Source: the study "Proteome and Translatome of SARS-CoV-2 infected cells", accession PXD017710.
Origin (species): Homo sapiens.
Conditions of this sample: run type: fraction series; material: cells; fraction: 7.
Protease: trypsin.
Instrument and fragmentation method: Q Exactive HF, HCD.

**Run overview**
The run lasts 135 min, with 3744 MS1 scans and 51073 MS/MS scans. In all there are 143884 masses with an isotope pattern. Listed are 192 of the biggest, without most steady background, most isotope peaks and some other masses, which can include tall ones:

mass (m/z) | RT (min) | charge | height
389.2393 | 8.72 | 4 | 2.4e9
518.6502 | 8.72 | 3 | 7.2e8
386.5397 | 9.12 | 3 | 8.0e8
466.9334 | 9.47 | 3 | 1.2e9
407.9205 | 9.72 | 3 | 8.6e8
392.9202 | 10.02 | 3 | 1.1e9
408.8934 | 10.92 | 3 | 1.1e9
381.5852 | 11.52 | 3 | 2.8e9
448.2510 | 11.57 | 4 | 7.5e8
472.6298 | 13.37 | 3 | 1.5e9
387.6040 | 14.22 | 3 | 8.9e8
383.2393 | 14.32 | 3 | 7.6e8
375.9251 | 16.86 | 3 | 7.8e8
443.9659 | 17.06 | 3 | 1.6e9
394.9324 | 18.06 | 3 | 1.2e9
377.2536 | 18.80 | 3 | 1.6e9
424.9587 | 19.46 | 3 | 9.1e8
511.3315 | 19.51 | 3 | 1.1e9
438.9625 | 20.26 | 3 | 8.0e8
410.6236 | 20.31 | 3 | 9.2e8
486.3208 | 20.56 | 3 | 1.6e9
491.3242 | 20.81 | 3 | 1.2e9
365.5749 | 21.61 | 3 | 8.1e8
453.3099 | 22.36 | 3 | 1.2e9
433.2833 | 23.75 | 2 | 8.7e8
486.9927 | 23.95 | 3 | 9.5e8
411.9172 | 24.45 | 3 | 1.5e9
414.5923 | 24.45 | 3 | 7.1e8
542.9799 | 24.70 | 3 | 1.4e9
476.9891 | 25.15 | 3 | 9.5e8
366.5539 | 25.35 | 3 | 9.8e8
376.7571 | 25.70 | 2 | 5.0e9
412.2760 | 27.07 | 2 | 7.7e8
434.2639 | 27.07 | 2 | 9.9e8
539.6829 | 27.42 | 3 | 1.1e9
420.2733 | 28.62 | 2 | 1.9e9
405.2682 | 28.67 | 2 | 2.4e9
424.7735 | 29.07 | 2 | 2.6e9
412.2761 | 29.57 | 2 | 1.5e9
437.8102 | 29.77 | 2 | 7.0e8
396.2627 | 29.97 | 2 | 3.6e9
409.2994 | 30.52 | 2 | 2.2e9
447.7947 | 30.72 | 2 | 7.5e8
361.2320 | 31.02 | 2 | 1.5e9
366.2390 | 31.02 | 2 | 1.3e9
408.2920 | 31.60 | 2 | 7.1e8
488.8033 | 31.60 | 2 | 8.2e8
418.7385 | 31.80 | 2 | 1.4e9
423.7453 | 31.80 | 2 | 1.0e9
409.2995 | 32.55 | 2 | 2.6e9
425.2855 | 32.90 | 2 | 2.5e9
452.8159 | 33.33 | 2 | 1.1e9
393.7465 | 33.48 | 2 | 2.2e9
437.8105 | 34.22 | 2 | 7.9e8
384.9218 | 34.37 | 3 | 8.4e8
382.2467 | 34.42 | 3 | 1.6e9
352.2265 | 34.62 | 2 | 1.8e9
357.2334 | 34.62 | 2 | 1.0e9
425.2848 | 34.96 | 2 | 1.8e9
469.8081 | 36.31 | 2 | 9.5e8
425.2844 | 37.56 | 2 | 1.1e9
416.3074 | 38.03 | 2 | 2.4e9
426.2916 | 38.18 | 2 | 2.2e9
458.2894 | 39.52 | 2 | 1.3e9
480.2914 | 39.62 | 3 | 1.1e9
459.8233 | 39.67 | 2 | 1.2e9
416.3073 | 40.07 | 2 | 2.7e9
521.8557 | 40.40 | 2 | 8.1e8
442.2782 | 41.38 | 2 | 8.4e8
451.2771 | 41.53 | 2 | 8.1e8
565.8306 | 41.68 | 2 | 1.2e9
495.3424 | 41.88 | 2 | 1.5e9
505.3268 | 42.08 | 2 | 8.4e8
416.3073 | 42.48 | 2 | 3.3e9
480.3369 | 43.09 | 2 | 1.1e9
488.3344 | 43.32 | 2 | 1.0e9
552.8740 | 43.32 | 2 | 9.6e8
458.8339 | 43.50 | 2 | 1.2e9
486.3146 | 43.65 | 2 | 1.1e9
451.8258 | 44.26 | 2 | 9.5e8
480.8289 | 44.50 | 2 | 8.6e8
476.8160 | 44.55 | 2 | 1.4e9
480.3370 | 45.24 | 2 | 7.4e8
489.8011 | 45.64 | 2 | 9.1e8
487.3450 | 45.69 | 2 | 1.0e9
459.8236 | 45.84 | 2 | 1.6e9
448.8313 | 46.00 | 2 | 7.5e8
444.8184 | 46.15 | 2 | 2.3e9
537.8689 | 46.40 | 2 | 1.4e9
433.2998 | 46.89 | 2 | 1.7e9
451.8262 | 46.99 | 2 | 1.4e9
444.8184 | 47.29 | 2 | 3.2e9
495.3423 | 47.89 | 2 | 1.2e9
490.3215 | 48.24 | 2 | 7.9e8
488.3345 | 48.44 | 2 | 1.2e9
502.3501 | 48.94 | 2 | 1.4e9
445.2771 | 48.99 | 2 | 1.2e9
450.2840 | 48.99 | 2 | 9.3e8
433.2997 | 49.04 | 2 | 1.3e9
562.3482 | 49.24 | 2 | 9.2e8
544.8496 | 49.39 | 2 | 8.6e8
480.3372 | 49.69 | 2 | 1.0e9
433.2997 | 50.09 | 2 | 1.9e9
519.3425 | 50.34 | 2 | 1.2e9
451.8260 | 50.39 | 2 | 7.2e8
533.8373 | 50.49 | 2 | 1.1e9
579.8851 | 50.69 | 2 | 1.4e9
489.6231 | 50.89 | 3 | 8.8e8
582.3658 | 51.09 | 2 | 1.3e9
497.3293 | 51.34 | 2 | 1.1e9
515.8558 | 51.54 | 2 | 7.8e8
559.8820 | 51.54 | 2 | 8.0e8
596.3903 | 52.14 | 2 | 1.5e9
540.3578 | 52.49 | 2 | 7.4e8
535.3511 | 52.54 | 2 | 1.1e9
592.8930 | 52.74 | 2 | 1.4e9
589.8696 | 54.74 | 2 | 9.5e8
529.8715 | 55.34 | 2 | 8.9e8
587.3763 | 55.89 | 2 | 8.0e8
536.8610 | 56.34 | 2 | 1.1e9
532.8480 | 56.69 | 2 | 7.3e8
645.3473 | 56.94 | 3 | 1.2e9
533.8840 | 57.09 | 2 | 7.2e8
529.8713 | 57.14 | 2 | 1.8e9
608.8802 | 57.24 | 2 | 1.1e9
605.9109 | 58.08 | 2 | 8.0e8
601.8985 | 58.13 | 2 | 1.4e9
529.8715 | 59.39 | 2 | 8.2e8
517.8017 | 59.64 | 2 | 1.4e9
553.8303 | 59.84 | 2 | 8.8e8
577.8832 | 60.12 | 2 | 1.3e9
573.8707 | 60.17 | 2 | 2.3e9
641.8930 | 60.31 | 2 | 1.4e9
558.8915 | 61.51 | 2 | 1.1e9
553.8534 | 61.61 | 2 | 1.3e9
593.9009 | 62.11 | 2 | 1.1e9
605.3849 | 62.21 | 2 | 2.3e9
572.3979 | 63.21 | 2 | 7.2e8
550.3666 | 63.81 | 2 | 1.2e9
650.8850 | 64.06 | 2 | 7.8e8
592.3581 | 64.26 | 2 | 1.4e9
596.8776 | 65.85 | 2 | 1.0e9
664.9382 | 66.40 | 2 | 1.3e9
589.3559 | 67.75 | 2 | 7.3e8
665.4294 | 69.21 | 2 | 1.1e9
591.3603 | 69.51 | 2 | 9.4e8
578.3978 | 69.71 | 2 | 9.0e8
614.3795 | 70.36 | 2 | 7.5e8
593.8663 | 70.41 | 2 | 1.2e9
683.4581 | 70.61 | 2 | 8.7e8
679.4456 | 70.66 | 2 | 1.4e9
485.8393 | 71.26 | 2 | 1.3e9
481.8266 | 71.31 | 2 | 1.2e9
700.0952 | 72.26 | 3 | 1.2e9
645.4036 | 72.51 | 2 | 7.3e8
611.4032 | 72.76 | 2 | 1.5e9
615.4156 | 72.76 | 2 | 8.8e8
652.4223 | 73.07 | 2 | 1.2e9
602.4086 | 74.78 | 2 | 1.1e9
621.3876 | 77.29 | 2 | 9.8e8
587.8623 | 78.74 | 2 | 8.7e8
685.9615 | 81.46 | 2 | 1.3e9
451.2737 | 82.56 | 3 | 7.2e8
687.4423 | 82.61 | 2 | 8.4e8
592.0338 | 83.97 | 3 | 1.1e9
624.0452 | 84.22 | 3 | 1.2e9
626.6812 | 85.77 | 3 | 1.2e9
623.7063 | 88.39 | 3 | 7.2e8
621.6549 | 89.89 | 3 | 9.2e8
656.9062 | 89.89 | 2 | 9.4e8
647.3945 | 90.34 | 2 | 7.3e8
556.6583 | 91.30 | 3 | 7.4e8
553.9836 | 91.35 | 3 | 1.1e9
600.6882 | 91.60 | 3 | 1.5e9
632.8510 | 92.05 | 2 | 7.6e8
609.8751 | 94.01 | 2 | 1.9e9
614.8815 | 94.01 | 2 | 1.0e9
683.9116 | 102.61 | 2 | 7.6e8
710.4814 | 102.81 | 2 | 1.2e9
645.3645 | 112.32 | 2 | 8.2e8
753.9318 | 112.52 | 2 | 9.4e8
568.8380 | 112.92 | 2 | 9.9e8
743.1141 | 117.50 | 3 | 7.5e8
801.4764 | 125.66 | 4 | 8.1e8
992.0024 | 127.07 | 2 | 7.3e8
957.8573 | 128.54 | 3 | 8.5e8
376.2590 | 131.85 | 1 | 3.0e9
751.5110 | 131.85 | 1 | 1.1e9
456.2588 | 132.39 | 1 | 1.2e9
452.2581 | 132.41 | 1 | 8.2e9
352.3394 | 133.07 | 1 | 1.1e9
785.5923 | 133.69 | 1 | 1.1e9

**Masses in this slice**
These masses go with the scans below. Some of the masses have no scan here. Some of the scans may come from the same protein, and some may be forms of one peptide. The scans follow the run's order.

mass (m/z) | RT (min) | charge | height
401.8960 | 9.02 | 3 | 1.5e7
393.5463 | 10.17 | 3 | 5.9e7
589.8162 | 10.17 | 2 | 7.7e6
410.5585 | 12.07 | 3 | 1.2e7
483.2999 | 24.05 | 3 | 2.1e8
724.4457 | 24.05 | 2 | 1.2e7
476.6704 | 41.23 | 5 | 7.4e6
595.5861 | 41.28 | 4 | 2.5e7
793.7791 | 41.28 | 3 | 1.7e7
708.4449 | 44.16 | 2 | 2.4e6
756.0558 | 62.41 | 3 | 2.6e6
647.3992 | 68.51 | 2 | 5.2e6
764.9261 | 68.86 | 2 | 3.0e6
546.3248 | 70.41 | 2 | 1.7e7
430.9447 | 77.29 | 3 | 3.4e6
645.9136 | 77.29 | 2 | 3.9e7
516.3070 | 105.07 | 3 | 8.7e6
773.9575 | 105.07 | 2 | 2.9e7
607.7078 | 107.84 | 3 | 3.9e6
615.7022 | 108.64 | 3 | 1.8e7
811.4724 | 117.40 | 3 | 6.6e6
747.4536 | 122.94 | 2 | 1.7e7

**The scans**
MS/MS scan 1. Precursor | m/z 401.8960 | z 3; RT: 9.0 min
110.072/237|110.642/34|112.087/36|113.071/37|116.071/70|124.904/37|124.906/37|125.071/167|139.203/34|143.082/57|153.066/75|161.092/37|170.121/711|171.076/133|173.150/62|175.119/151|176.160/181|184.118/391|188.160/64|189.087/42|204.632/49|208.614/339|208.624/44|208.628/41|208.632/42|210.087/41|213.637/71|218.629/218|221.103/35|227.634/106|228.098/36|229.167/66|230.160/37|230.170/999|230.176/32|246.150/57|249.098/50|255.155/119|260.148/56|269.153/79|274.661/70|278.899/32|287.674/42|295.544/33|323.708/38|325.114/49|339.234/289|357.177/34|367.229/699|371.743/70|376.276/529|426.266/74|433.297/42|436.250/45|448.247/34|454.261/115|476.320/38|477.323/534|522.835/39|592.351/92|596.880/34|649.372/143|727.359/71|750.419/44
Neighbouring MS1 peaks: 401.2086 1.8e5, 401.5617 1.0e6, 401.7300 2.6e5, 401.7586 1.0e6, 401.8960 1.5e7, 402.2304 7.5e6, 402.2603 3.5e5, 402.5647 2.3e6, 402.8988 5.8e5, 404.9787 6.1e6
Peak labels:
imm(H): 110.072
ST-CO internal: 161.092
ST-H2O internal: 171.076
b1++: 184.118
ST internal: 189.087
b2-H2O++: 218.629
b2++: 227.634
y2-H2O++: 230.160
cleaved tag: 230.170
b3-H2O++: 269.153
y3-H2O++: 287.674
a1+: 339.234
b1+: 367.229
y1+: 376.276
a2+: 426.266
b2-H2O+: 436.250
b2+: 454.261
y2+: 477.323
y3+: 592.351
y4+: 649.372
b5+: 727.359
y5+: 750.419
Rank 1: (+229.16)-HSTGDTK(+229.16)
Assignment confidence: 0.99

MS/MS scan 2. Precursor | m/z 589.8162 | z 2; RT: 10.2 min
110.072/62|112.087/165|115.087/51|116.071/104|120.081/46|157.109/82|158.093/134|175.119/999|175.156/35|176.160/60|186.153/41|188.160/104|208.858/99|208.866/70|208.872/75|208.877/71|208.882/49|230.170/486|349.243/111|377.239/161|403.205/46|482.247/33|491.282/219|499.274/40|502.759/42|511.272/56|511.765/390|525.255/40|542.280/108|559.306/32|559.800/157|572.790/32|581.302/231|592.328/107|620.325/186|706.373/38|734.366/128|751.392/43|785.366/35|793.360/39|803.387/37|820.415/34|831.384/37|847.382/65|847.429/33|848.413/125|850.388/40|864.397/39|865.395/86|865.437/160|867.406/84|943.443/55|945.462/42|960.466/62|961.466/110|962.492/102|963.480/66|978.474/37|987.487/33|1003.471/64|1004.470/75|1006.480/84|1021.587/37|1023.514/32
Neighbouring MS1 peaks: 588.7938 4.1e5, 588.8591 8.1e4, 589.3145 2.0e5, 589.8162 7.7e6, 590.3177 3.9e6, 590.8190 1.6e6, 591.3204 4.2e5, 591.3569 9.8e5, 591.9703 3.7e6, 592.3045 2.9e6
Peak labels:
imm(R-NH3): 112.087
imm(F): 120.081
y1-H2O+: 157.109
y1-NH3+: 158.093
y1+: 175.119
cleaved tag: 230.170
a1+: 349.243
b1+: 377.239
b2+: 491.282
b6++: 502.759
y4-NH3+: 542.280
y4+: 559.306
precursor-NH3++: 581.302
a3+: 592.328
b3+: 620.325
a4+: 706.373
b4+: 734.366
y6-NH3+: 785.366
a5+: 820.415
b5-NH3+: 831.384
b5+: 848.413
b6-NH3+: 987.487
Rank 1: (+229.16)-FNENNRR
Assignment confidence: 0.99

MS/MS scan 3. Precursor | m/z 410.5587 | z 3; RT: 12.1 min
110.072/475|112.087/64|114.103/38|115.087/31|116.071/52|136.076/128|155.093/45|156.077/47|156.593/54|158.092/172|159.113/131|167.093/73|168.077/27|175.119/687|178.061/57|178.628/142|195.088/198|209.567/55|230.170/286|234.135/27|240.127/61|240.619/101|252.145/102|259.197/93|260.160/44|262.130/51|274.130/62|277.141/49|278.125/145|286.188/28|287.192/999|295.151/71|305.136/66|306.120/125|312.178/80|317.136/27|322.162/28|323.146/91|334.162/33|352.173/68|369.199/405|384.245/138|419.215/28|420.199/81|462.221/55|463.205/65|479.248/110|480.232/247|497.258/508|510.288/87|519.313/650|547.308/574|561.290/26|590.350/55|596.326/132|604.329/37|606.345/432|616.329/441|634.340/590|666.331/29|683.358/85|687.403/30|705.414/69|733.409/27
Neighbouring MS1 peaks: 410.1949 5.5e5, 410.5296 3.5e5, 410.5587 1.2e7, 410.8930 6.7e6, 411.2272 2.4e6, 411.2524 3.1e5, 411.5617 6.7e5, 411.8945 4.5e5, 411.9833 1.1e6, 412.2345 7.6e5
Peak labels:
imm(H): 110.072
imm(R-NH3): 112.087
imm(Y): 136.076
y2++: 156.593
y1-NH3+: 158.092
GH-CO internal: 167.093
y1+: 175.119
GH internal: 195.088
cleaved tag: 230.170
y4-NH3++: 240.619
a1+: 259.197
b1+: 287.192
y2-NH3+: 295.151
y2+: 312.178
QGH internal: 323.146
y3-NH3+: 352.173
y3+: 369.199
b2+: 384.245
y4-H2O+: 479.248
y4-NH3+: 480.232
y4+: 497.258
a3+: 519.313
b3+: 547.308
y5+: 596.326
a4+: 606.345
b4-H2O+: 616.329
b4+: 634.340
y6-NH3+: 666.331
y6+: 683.358
a5+: 705.414
b5+: 733.409
Rank 1: (+229.16)-GPYSVQGHR
Assignment confidence: 0.99

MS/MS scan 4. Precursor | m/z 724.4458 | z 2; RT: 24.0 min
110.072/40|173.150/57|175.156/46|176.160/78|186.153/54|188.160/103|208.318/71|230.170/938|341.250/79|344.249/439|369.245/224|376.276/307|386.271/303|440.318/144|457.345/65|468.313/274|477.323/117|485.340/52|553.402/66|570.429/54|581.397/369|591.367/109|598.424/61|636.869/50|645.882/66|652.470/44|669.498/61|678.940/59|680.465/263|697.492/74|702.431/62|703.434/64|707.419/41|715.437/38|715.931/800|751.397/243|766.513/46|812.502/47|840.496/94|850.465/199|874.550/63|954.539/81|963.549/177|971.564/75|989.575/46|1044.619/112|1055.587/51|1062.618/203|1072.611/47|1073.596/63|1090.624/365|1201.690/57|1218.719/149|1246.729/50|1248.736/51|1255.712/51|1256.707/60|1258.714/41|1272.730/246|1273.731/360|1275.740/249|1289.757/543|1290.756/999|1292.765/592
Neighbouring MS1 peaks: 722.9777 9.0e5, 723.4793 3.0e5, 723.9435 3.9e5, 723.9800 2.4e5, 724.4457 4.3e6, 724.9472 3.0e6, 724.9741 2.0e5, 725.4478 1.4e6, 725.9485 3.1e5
Peak labels:
cleaved tag: 230.170
y1+: 376.276
b1+: 386.271
a2+: 457.345
b2-NH3+: 468.313
y2+: 477.323
b2+: 485.340
a3+: 570.429
b3-NH3+: 581.397
y3+: 591.367
b3+: 598.424
a4+: 669.498
b4-NH3+: 680.465
b4+: 697.492
precursor-H2O++: 715.437
precursor-NH3++: 715.931
y4+: 751.397
b5-NH3+: 840.496
y5+: 850.465
b6-NH3+: 954.539
y6+: 963.549
b6+: 971.564
a7+: 1044.619
b7-NH3+: 1055.587
y7+: 1062.618
b7+: 1072.611
Rank 1: (+229.16)-RVIVC(+57.02)NTK(+229.16)
Assignment confidence: 0.99

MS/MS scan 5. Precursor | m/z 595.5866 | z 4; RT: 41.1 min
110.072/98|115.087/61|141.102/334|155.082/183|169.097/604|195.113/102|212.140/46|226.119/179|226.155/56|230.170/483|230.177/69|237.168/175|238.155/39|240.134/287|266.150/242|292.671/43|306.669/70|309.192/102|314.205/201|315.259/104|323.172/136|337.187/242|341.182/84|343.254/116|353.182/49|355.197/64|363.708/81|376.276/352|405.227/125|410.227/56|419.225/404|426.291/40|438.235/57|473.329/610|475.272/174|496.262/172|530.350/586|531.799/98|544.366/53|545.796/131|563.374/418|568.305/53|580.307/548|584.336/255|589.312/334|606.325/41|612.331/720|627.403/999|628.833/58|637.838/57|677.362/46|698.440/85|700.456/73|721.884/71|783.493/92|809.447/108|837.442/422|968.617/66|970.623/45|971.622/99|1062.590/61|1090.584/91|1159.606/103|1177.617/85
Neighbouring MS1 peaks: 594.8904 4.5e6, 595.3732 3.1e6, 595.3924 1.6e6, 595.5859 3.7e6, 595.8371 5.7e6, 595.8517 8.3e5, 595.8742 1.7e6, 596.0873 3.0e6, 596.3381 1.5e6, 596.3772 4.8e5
Peak labels:
imm(H): 110.072
PA-CO internal: 141.102
PG internal: 155.082
PA internal: 169.097
PP internal: 195.113
PQ internal: 226.119
cleaved tag: 230.170
y2++: 237.168
PAA internal: 240.134
PPA internal: 266.150
b4++: 306.669
y4++: 314.205
PQP internal: 323.172
PPAA internal: 337.187
PGVS internal: 341.182
SPPA internal: 353.182
b5++: 355.197
y1+: 376.276
b6++: 419.225
PGVSP internal: 438.235
y2+: 473.329
b3+: 475.272
b8++: 496.262
y3+: 530.350
b9++: 545.796
b10-H2O++: 580.307
a4+: 584.336
b10++: 589.312
b4+: 612.331
y4+: 627.403
b11-H2O++: 628.833
b11++: 637.838
b12-H2O++: 677.362
y5+: 698.440
b13++: 721.884
a6+: 809.447
b6+: 837.442
a9+: 1062.590
b9+: 1090.584
b10-H2O+: 1159.606
b10+: 1177.617
Rank 1: (+229.16)-GSTHPQPGVSPPAAPAAPGPK(+229.16)
Assignment confidence: 0.99

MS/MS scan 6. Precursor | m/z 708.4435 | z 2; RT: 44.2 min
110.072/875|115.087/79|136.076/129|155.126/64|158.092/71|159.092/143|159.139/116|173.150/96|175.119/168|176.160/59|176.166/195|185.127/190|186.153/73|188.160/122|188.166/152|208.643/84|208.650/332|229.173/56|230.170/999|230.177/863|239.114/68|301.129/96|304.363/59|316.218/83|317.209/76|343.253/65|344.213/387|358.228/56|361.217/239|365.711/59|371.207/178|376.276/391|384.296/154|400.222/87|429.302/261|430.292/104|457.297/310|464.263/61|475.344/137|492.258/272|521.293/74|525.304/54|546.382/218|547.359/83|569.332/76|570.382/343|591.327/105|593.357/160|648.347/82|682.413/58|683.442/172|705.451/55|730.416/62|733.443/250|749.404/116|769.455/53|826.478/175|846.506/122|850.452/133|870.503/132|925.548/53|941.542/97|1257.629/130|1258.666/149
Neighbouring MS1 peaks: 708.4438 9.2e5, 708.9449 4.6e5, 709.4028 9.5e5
Peak labels:
imm(H): 110.072
imm(Y): 136.076
cleaved tag: 230.170
a1+: 316.218
b1+: 344.213
y1+: 376.276
a2+: 429.302
b2+: 457.297
y2+: 475.344
y3+: 546.382
b3+: 570.382
y4+: 683.442
a4+: 705.451
b4+: 733.443
y5+: 846.506
b5+: 870.503
b6+: 941.542
Rank 1: (+229.16)-NIIYHAVK(+229.16)
Assignment confidence: 0.80
Runners-up: (+229.16)-NILYHAVK(+229.16) (prob. 0.20)
Leucine and isoleucine cannot be told apart here.

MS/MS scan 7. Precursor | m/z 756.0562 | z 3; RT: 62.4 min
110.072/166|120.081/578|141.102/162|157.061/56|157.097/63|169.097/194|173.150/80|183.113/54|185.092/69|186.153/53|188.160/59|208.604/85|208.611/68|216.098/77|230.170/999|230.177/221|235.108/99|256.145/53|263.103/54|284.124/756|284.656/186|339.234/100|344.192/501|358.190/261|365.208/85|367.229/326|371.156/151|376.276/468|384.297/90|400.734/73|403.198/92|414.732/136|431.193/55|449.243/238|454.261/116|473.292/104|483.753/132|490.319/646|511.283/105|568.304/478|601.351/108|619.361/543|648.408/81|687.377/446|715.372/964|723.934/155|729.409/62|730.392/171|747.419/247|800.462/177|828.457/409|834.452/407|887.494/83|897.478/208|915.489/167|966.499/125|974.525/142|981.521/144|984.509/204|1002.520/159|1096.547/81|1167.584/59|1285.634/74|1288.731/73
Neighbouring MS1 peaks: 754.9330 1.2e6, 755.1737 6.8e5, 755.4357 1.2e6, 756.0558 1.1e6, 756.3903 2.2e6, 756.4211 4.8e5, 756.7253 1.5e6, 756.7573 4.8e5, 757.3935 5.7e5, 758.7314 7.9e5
Peak labels:
imm(H): 110.072
imm(F): 120.081
PA-CO internal: 141.102
SP-CO internal: 157.097
PA internal: 169.097
SP internal: 185.092
SQ internal: 216.098
cleaved tag: 230.170
FS internal: 235.108
b3++: 256.145
DF internal: 263.103
PAD internal: 284.124
b4++: 284.656
a1+: 339.234
b5++: 358.190
y4-H2O++: 365.208
b1+: 367.229
SPAD internal: 371.156
y1+: 376.276
b6++: 414.732
PADF internal: 431.193
b7-H2O++: 449.243
b2+: 454.261
y2-NH3+: 473.292
y2+: 490.319
b3+: 511.283
b4+: 568.304
y3-H2O+: 601.351
y3+: 619.361
a5+: 687.377
b5+: 715.372
y4-H2O+: 729.409
y4-NH3+: 730.392
y4+: 747.419
a6+: 800.462
b6+: 828.457
y5+: 834.452
a7+: 887.494
b7-H2O+: 897.478
b7+: 915.489
a8+: 974.525
y6+: 981.521
b8-H2O+: 984.509
b8+: 1002.520
y7+: 1096.547
y8+: 1167.584
b11+: 1285.634
Rank 1: (+229.16)-HSGGFLSSPADFSQENK(+229.16)
Assignment confidence: 0.99

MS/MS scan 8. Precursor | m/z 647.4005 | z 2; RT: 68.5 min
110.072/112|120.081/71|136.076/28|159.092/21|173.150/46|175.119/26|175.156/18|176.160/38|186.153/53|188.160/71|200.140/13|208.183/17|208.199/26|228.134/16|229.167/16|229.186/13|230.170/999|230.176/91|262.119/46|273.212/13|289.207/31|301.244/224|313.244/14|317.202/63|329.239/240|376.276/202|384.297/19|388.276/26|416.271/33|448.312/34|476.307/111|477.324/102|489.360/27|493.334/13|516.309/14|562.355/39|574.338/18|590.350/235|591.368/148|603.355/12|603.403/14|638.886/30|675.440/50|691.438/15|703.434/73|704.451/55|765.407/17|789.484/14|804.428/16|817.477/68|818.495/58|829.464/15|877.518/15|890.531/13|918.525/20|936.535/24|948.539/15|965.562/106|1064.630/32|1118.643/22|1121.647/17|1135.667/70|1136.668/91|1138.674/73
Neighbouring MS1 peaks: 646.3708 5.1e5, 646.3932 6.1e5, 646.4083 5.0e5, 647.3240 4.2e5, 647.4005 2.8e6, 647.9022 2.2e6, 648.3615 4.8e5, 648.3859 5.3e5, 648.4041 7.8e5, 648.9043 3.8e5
Peak labels:
imm(F): 120.081
NI-CO internal: 200.140
NI internal: 228.134
cleaved tag: 230.170
FN internal: 262.119
a1+: 301.244
b1+: 329.239
y1+: 376.276
a2+: 448.312
b2+: 476.307
y2+: 477.324
a3+: 562.355
y3-NH3+: 574.338
b3+: 590.350
y3+: 591.368
precursor-NH3++: 638.886
a4+: 675.440
b4+: 703.434
y4+: 704.451
a5+: 789.484
b5+: 817.477
y5+: 818.495
a6+: 890.531
b6+: 918.525
y6-NH3+: 948.539
y6+: 965.562
Rank 1: (+229.16)-VFNINTK(+229.16)
Assignment confidence: 0.99

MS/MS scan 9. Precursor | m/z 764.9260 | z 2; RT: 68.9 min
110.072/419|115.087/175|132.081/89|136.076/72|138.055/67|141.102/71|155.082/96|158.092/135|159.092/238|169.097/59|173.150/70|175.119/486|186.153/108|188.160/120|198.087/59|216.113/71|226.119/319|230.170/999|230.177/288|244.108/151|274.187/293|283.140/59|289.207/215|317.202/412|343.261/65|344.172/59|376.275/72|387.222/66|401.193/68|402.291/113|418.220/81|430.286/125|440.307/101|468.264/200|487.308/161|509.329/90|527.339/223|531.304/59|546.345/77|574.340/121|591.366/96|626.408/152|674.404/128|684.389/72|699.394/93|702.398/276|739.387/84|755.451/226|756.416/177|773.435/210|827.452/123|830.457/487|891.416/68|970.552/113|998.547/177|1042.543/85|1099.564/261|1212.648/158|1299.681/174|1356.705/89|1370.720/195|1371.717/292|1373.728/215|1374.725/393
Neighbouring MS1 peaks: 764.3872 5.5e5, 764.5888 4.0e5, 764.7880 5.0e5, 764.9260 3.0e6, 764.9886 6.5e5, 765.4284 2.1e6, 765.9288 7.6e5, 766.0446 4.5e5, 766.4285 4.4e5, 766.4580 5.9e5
Peak labels:
PA-CO internal: 141.102
GP internal: 155.082
y1-NH3+: 158.092
imm(W): 159.092
PA internal: 169.097
y1+: 175.119
GW-CO internal: 216.113
AGP internal: 226.119
cleaved tag: 230.170
GW internal: 244.108
a1+: 289.207
b1+: 317.202
y2-NH3+: 344.172
y3-NH3+: 401.193
a2+: 402.291
y3+: 418.220
b2+: 430.286
b3+: 487.308
y4+: 531.304
a4+: 546.345
b4+: 574.340
a5+: 674.404
b5-H2O+: 684.389
y6+: 699.394
b5+: 702.398
y7-NH3+: 739.387
y7+: 756.416
b6+: 773.435
y8+: 827.452
b7+: 830.457
a9+: 970.552
b9+: 998.547
y10+: 1042.543
y11+: 1099.564
y12+: 1212.648
Rank 1: (+229.16)-SLGSQAGPALGWR
Assignment confidence: 0.99

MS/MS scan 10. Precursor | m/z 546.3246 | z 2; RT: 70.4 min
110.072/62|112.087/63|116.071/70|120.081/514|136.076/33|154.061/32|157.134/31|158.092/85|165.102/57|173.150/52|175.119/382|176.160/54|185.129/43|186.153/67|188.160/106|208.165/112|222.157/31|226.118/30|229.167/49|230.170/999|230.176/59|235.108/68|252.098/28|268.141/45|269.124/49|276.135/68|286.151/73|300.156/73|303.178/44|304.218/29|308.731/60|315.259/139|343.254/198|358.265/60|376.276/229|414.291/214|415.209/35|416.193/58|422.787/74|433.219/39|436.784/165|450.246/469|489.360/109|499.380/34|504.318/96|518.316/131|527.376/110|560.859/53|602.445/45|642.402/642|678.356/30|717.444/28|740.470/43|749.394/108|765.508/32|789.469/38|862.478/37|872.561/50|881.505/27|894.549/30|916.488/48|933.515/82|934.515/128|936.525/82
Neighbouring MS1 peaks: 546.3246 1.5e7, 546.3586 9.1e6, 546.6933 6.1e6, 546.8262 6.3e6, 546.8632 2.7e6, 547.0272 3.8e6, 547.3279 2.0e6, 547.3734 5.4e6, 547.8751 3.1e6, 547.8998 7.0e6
Peak labels:
imm(R-NH3): 112.087
imm(F): 120.081
AL-CO internal: 157.134
y1-NH3+: 158.092
y1+: 175.119
AL internal: 185.129
cleaved tag: 230.170
FQ internal: 276.135
y2-NH3+: 286.151
ALD internal: 300.156
y2+: 303.178
a1+: 315.259
b1+: 343.254
b2+: 414.291
y3-NH3+: 433.219
y3+: 450.246
a3+: 499.380
b3+: 527.376
b4+: 642.402
y5+: 678.356
y6+: 749.394
b5+: 789.469
Rank 1: (+229.16)-IALDFQR
Assignment confidence: 0.99

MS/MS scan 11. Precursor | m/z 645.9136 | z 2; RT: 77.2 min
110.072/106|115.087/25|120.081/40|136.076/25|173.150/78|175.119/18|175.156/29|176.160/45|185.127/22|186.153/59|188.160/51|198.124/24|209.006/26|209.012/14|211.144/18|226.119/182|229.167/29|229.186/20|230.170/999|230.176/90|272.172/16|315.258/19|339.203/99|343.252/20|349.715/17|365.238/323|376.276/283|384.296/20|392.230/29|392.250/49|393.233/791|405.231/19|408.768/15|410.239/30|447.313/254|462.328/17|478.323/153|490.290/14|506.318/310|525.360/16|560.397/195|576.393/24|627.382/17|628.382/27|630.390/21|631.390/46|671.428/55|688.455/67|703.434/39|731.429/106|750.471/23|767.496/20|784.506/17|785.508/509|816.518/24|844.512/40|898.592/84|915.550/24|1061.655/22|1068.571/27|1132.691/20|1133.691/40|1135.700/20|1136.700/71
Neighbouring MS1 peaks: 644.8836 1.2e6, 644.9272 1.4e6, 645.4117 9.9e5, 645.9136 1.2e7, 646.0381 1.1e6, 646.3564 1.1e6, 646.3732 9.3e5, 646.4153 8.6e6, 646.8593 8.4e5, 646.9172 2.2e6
Peak labels:
imm(Y): 136.076
LA internal: 185.127
PQ-CO internal: 198.124
LP internal: 211.144
PQ internal: 226.119
cleaved tag: 230.170
LPQ internal: 339.203
a1+: 365.238
y1+: 376.276
b1+: 393.233
PQLA internal: 410.239
y2+: 447.313
a2+: 478.323
b2+: 506.318
y3+: 560.397
y4-NH3+: 671.428
y4+: 688.455
a4+: 703.434
b4+: 731.429
y5+: 785.508
a5+: 816.518
b5+: 844.512
y6+: 898.592
b6+: 915.550
Rank 1: (+229.16)-YLPQLAK(+229.16)
Assignment confidence: 0.50
Runners-up: (+229.16)-YIPQLAK(+229.16) (prob. 0.50)
Leucine and isoleucine cannot be told apart here.

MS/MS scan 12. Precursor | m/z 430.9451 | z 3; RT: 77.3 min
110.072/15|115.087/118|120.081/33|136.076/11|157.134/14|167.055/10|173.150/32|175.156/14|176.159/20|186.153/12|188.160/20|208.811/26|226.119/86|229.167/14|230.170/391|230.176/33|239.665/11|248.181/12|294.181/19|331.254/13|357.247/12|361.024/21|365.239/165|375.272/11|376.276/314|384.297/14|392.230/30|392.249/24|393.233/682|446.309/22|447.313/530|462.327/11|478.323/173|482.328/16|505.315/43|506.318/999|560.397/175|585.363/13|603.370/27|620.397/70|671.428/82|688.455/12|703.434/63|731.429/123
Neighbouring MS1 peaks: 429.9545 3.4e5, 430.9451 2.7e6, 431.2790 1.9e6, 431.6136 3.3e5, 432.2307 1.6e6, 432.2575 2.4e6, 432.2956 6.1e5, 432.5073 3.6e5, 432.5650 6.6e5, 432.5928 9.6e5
Peak labels:
imm(Y): 136.076
PQ internal: 226.119
cleaved tag: 230.170
a1+: 365.239
y1+: 376.276
b1+: 393.233
y2+: 447.313
a2+: 478.323
b2+: 506.318
y3+: 560.397
b3-H2O+: 585.363
b3+: 603.370
y4-NH3+: 671.428
y4+: 688.455
a4+: 703.434
b4+: 731.429
Rank 1: (+229.16)-YLPQLAK(+229.16)
Assignment confidence: 0.50
Runners-up: (+229.16)-YIPQLAK(+229.16) (prob. 0.50)
Leucine and isoleucine cannot be told apart here.

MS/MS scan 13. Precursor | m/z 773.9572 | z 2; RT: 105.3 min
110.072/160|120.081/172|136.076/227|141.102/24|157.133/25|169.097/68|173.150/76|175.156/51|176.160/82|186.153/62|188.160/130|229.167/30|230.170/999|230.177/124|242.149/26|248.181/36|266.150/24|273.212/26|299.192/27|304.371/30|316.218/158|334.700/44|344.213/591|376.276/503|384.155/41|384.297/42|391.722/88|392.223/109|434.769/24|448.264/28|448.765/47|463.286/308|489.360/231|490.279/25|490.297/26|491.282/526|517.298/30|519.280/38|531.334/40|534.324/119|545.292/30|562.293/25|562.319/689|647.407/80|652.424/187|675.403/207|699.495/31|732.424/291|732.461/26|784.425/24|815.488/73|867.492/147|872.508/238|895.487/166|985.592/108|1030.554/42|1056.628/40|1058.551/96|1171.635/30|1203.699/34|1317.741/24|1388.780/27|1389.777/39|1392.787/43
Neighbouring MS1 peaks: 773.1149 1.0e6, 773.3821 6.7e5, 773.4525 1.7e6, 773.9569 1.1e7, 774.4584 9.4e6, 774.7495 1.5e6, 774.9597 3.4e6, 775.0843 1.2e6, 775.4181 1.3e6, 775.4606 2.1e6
Peak labels:
imm(F): 120.081
imm(Y): 136.076
cleaved tag: 230.170
AIG internal: 242.149
a1+: 316.218
b1+: 344.213
y1+: 376.276
GYY internal: 384.155
a2+: 463.286
y2+: 489.360
b2+: 491.282
a3+: 534.324
b3-NH3+: 545.292
b3+: 562.319
a4+: 647.407
y3+: 652.424
b4+: 675.403
b5+: 732.424
y4+: 815.488
a6+: 867.492
y5+: 872.508
b6+: 895.487
y6+: 985.592
a7+: 1030.554
y7+: 1056.628
b7+: 1058.551
b8+: 1171.635
y8+: 1203.699
Rank 1: (+229.16)-NFAIGYYLK(+229.16)
Assignment confidence: 0.99

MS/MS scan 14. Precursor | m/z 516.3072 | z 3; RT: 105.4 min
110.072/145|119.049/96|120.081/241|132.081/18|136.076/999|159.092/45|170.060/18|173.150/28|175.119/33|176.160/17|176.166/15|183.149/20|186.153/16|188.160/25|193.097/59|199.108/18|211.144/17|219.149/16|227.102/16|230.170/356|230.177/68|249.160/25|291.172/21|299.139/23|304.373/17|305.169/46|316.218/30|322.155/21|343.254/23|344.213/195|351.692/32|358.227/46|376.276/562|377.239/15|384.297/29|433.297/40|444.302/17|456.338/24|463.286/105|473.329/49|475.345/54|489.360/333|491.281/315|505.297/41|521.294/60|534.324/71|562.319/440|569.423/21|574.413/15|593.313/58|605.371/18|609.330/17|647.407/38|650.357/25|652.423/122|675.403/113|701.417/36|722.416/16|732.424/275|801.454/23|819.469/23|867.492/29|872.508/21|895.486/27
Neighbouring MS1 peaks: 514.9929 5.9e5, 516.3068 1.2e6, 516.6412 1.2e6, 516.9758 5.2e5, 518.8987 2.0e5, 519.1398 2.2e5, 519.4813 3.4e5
Same neutral mass as scan 13, in a different charge state and at about the same time. Recurring here: scan 13's b3+, b4+, b5+, b6+, y1+, y2+, y3+ and y5+.
Peak labels:
imm(F): 120.081
imm(Y): 136.076
cleaved tag: 230.170
a1+: 316.218
b1+: 344.213
y1+: 376.276
a2+: 463.286
y2+: 489.360
b2+: 491.281
a3+: 534.324
b3+: 562.319
a4+: 647.407
y3+: 652.423
b4+: 675.403
b5+: 732.424
a6+: 867.492
y5+: 872.508
b6+: 895.486
Rank 1: (+229.16)-NFAIGYYLK(+229.16)
Assignment confidence: 0.99

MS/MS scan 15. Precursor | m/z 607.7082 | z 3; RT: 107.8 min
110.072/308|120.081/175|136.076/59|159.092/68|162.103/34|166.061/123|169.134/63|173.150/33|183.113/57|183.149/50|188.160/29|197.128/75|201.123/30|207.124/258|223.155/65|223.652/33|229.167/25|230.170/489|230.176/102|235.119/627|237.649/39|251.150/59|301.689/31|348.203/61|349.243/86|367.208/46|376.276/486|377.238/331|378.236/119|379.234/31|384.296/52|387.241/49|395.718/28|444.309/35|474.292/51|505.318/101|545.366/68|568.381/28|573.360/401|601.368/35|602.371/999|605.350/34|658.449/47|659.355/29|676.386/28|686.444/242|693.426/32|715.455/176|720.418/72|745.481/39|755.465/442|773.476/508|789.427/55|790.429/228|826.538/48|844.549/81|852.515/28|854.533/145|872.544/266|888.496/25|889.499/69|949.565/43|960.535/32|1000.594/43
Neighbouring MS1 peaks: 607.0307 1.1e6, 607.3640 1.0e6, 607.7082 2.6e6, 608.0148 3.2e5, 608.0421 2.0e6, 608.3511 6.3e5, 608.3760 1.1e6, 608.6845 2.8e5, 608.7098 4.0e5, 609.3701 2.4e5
Peak labels:
imm(H): 110.072
imm(F): 120.081
PV-CO internal: 169.134
IS-H2O internal: 183.113
PV internal: 197.128
IS internal: 201.123
PH-CO internal: 207.124
HL-CO internal: 223.155
cleaved tag: 230.170
PH internal: 235.119
HL internal: 251.150
y3++: 301.689
PHL internal: 348.203
a1+: 349.243
y1+: 376.276
b1+: 377.238
b2+: 474.292
y2+: 505.318
a3+: 545.366
b3+: 573.360
b9-H2O++: 601.368
y3+: 602.371
a4+: 658.449
b4+: 686.444
y4+: 715.455
a5+: 745.481
b5-H2O+: 755.465
b5+: 773.476
a6+: 844.549
y5+: 852.515
b6-H2O+: 854.533
b6+: 872.544
y6+: 949.565
Rank 1: (+229.16)-FPVISVPHLPEK(+229.16)
Assignment confidence: 0.99

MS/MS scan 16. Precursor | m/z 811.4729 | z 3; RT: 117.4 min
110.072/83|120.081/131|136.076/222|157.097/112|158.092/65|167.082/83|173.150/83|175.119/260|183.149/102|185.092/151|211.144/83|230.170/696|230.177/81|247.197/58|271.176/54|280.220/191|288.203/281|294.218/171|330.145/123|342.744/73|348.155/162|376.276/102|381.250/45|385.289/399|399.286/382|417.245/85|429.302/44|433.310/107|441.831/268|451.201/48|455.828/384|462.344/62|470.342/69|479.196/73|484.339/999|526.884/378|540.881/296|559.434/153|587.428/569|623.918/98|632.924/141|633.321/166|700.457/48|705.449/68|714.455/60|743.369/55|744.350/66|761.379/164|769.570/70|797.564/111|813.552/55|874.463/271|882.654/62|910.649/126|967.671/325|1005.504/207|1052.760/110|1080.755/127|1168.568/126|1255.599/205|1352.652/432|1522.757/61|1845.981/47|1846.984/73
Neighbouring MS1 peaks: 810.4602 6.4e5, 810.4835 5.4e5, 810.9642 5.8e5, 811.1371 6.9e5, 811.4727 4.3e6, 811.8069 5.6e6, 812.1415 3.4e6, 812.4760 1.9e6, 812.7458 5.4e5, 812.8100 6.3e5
Peak labels:
imm(Y): 136.076
PS-CO internal: 157.097
y1-NH3+: 158.092
PS-H2O internal: 167.082
y1+: 175.119
PL-CO internal: 183.149
PS internal: 185.092
PL internal: 211.144
cleaved tag: 230.170
y2-NH3+: 271.176
y2+: 288.203
b1++: 294.218
PSY-H2O internal: 330.145
b2++: 342.744
PSY internal: 348.155
PLLG internal: 381.250
b3++: 399.286
y3+: 417.245
b4++: 455.828
PSYM internal: 479.196
b5++: 484.339
b6++: 540.881
a1+: 559.434
b1+: 587.428
b8-H2O++: 623.918
b8++: 632.924
y5+: 633.321
b9-H2O++: 705.449
b9++: 714.455
y6-H2O+: 743.369
y6-NH3+: 744.350
y6+: 761.379
a3+: 769.570
b3+: 797.564
y7+: 874.463
a4+: 882.654
b4+: 910.649
b5+: 967.671
y8+: 1005.504
a6+: 1052.760
b6+: 1080.755
y9+: 1168.568
y10+: 1255.599
y11+: 1352.652
y13+: 1522.757
y16+: 1845.981
y16+ isotope: 1846.984
Rank 1: (+229.16)-K(+229.16)PLLGLPSYMLQSEELR
Assignment confidence: 0.99

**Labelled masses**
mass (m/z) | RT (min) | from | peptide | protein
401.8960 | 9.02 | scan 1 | (+229.16)-HSTGDTK(+229.16) | GLS
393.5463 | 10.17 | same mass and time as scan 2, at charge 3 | (+229.16)-FNENNRR | LGALS3
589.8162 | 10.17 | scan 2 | (+229.16)-FNENNRR | LGALS3
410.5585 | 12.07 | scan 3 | (+229.16)-GPYSVQGHR | KDM3B
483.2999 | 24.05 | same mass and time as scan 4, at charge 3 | (+229.16)-RVIVC(+57.02)NTK(+229.16) | LGALS3
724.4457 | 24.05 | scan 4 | (+229.16)-RVIVC(+57.02)NTK(+229.16) | LGALS3
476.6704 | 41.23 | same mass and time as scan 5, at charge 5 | (+229.16)-GSTHPQPGVSPPAAPAAPGPK(+229.16) | GLS
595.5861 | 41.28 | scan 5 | (+229.16)-GSTHPQPGVSPPAAPAAPGPK(+229.16) | GLS
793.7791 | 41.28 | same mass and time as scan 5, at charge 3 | (+229.16)-GSTHPQPGVSPPAAPAAPGPK(+229.16) | GLS
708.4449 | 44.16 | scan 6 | (+229.16)-NIIYHAVK(+229.16) (I or L uncertain) | KDM3B (or a close relative)
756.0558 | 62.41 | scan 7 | (+229.16)-HSGGFLSSPADFSQENK(+229.16) | KDM3B
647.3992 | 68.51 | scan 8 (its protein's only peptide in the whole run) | (+229.16)-VFNINTK(+229.16) | N4BP2 (rests on one peptide)
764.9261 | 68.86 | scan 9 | (+229.16)-SLGSQAGPALGWR | POMGNT1
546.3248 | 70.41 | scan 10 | (+229.16)-IALDFQR | LGALS3
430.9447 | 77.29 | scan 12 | (+229.16)-YLPQLAK(+229.16) (I or L uncertain) | GLS (or a close relative)
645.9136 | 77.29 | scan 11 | (+229.16)-YLPQLAK(+229.16) (I or L uncertain) | GLS (or a close relative)
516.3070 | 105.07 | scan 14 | (+229.16)-NFAIGYYLK(+229.16) | GLS
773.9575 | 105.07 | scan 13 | (+229.16)-NFAIGYYLK(+229.16) | GLS
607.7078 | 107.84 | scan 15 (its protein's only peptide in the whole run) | (+229.16)-FPVISVPHLPEK(+229.16) | SNX18 (rests on one peptide)
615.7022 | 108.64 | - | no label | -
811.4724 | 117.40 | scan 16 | (+229.16)-K(+229.16)PLLGLPSYMLQSEELR | DNMBP
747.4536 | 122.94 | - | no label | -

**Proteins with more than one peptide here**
- Scans 1, 5, 11, 12, 13 and 14: 4 peptides of Glutaminase kidney isoform, mitochondrial (GLS, O94925). These scans cover residues 86-106, 249-255, 273-279 and 388-396 of its 669 residues. 1 of the peptides could also come from a close relative.
- Scans 2, 4 and 10: 3 peptides of Galectin-3 (LGALS3, P17931). These scans cover residues 145-151 and 163-176 of its 250 residues.
- Scans 3, 6 and 7: 3 peptides of Lysine-specific demethylase 3B (KDM3B, Q7LBC6). These scans cover residues 194-202, 772-788 and 1738-1745 of its 1761 residues. 1 of the peptides could also come from a close relative.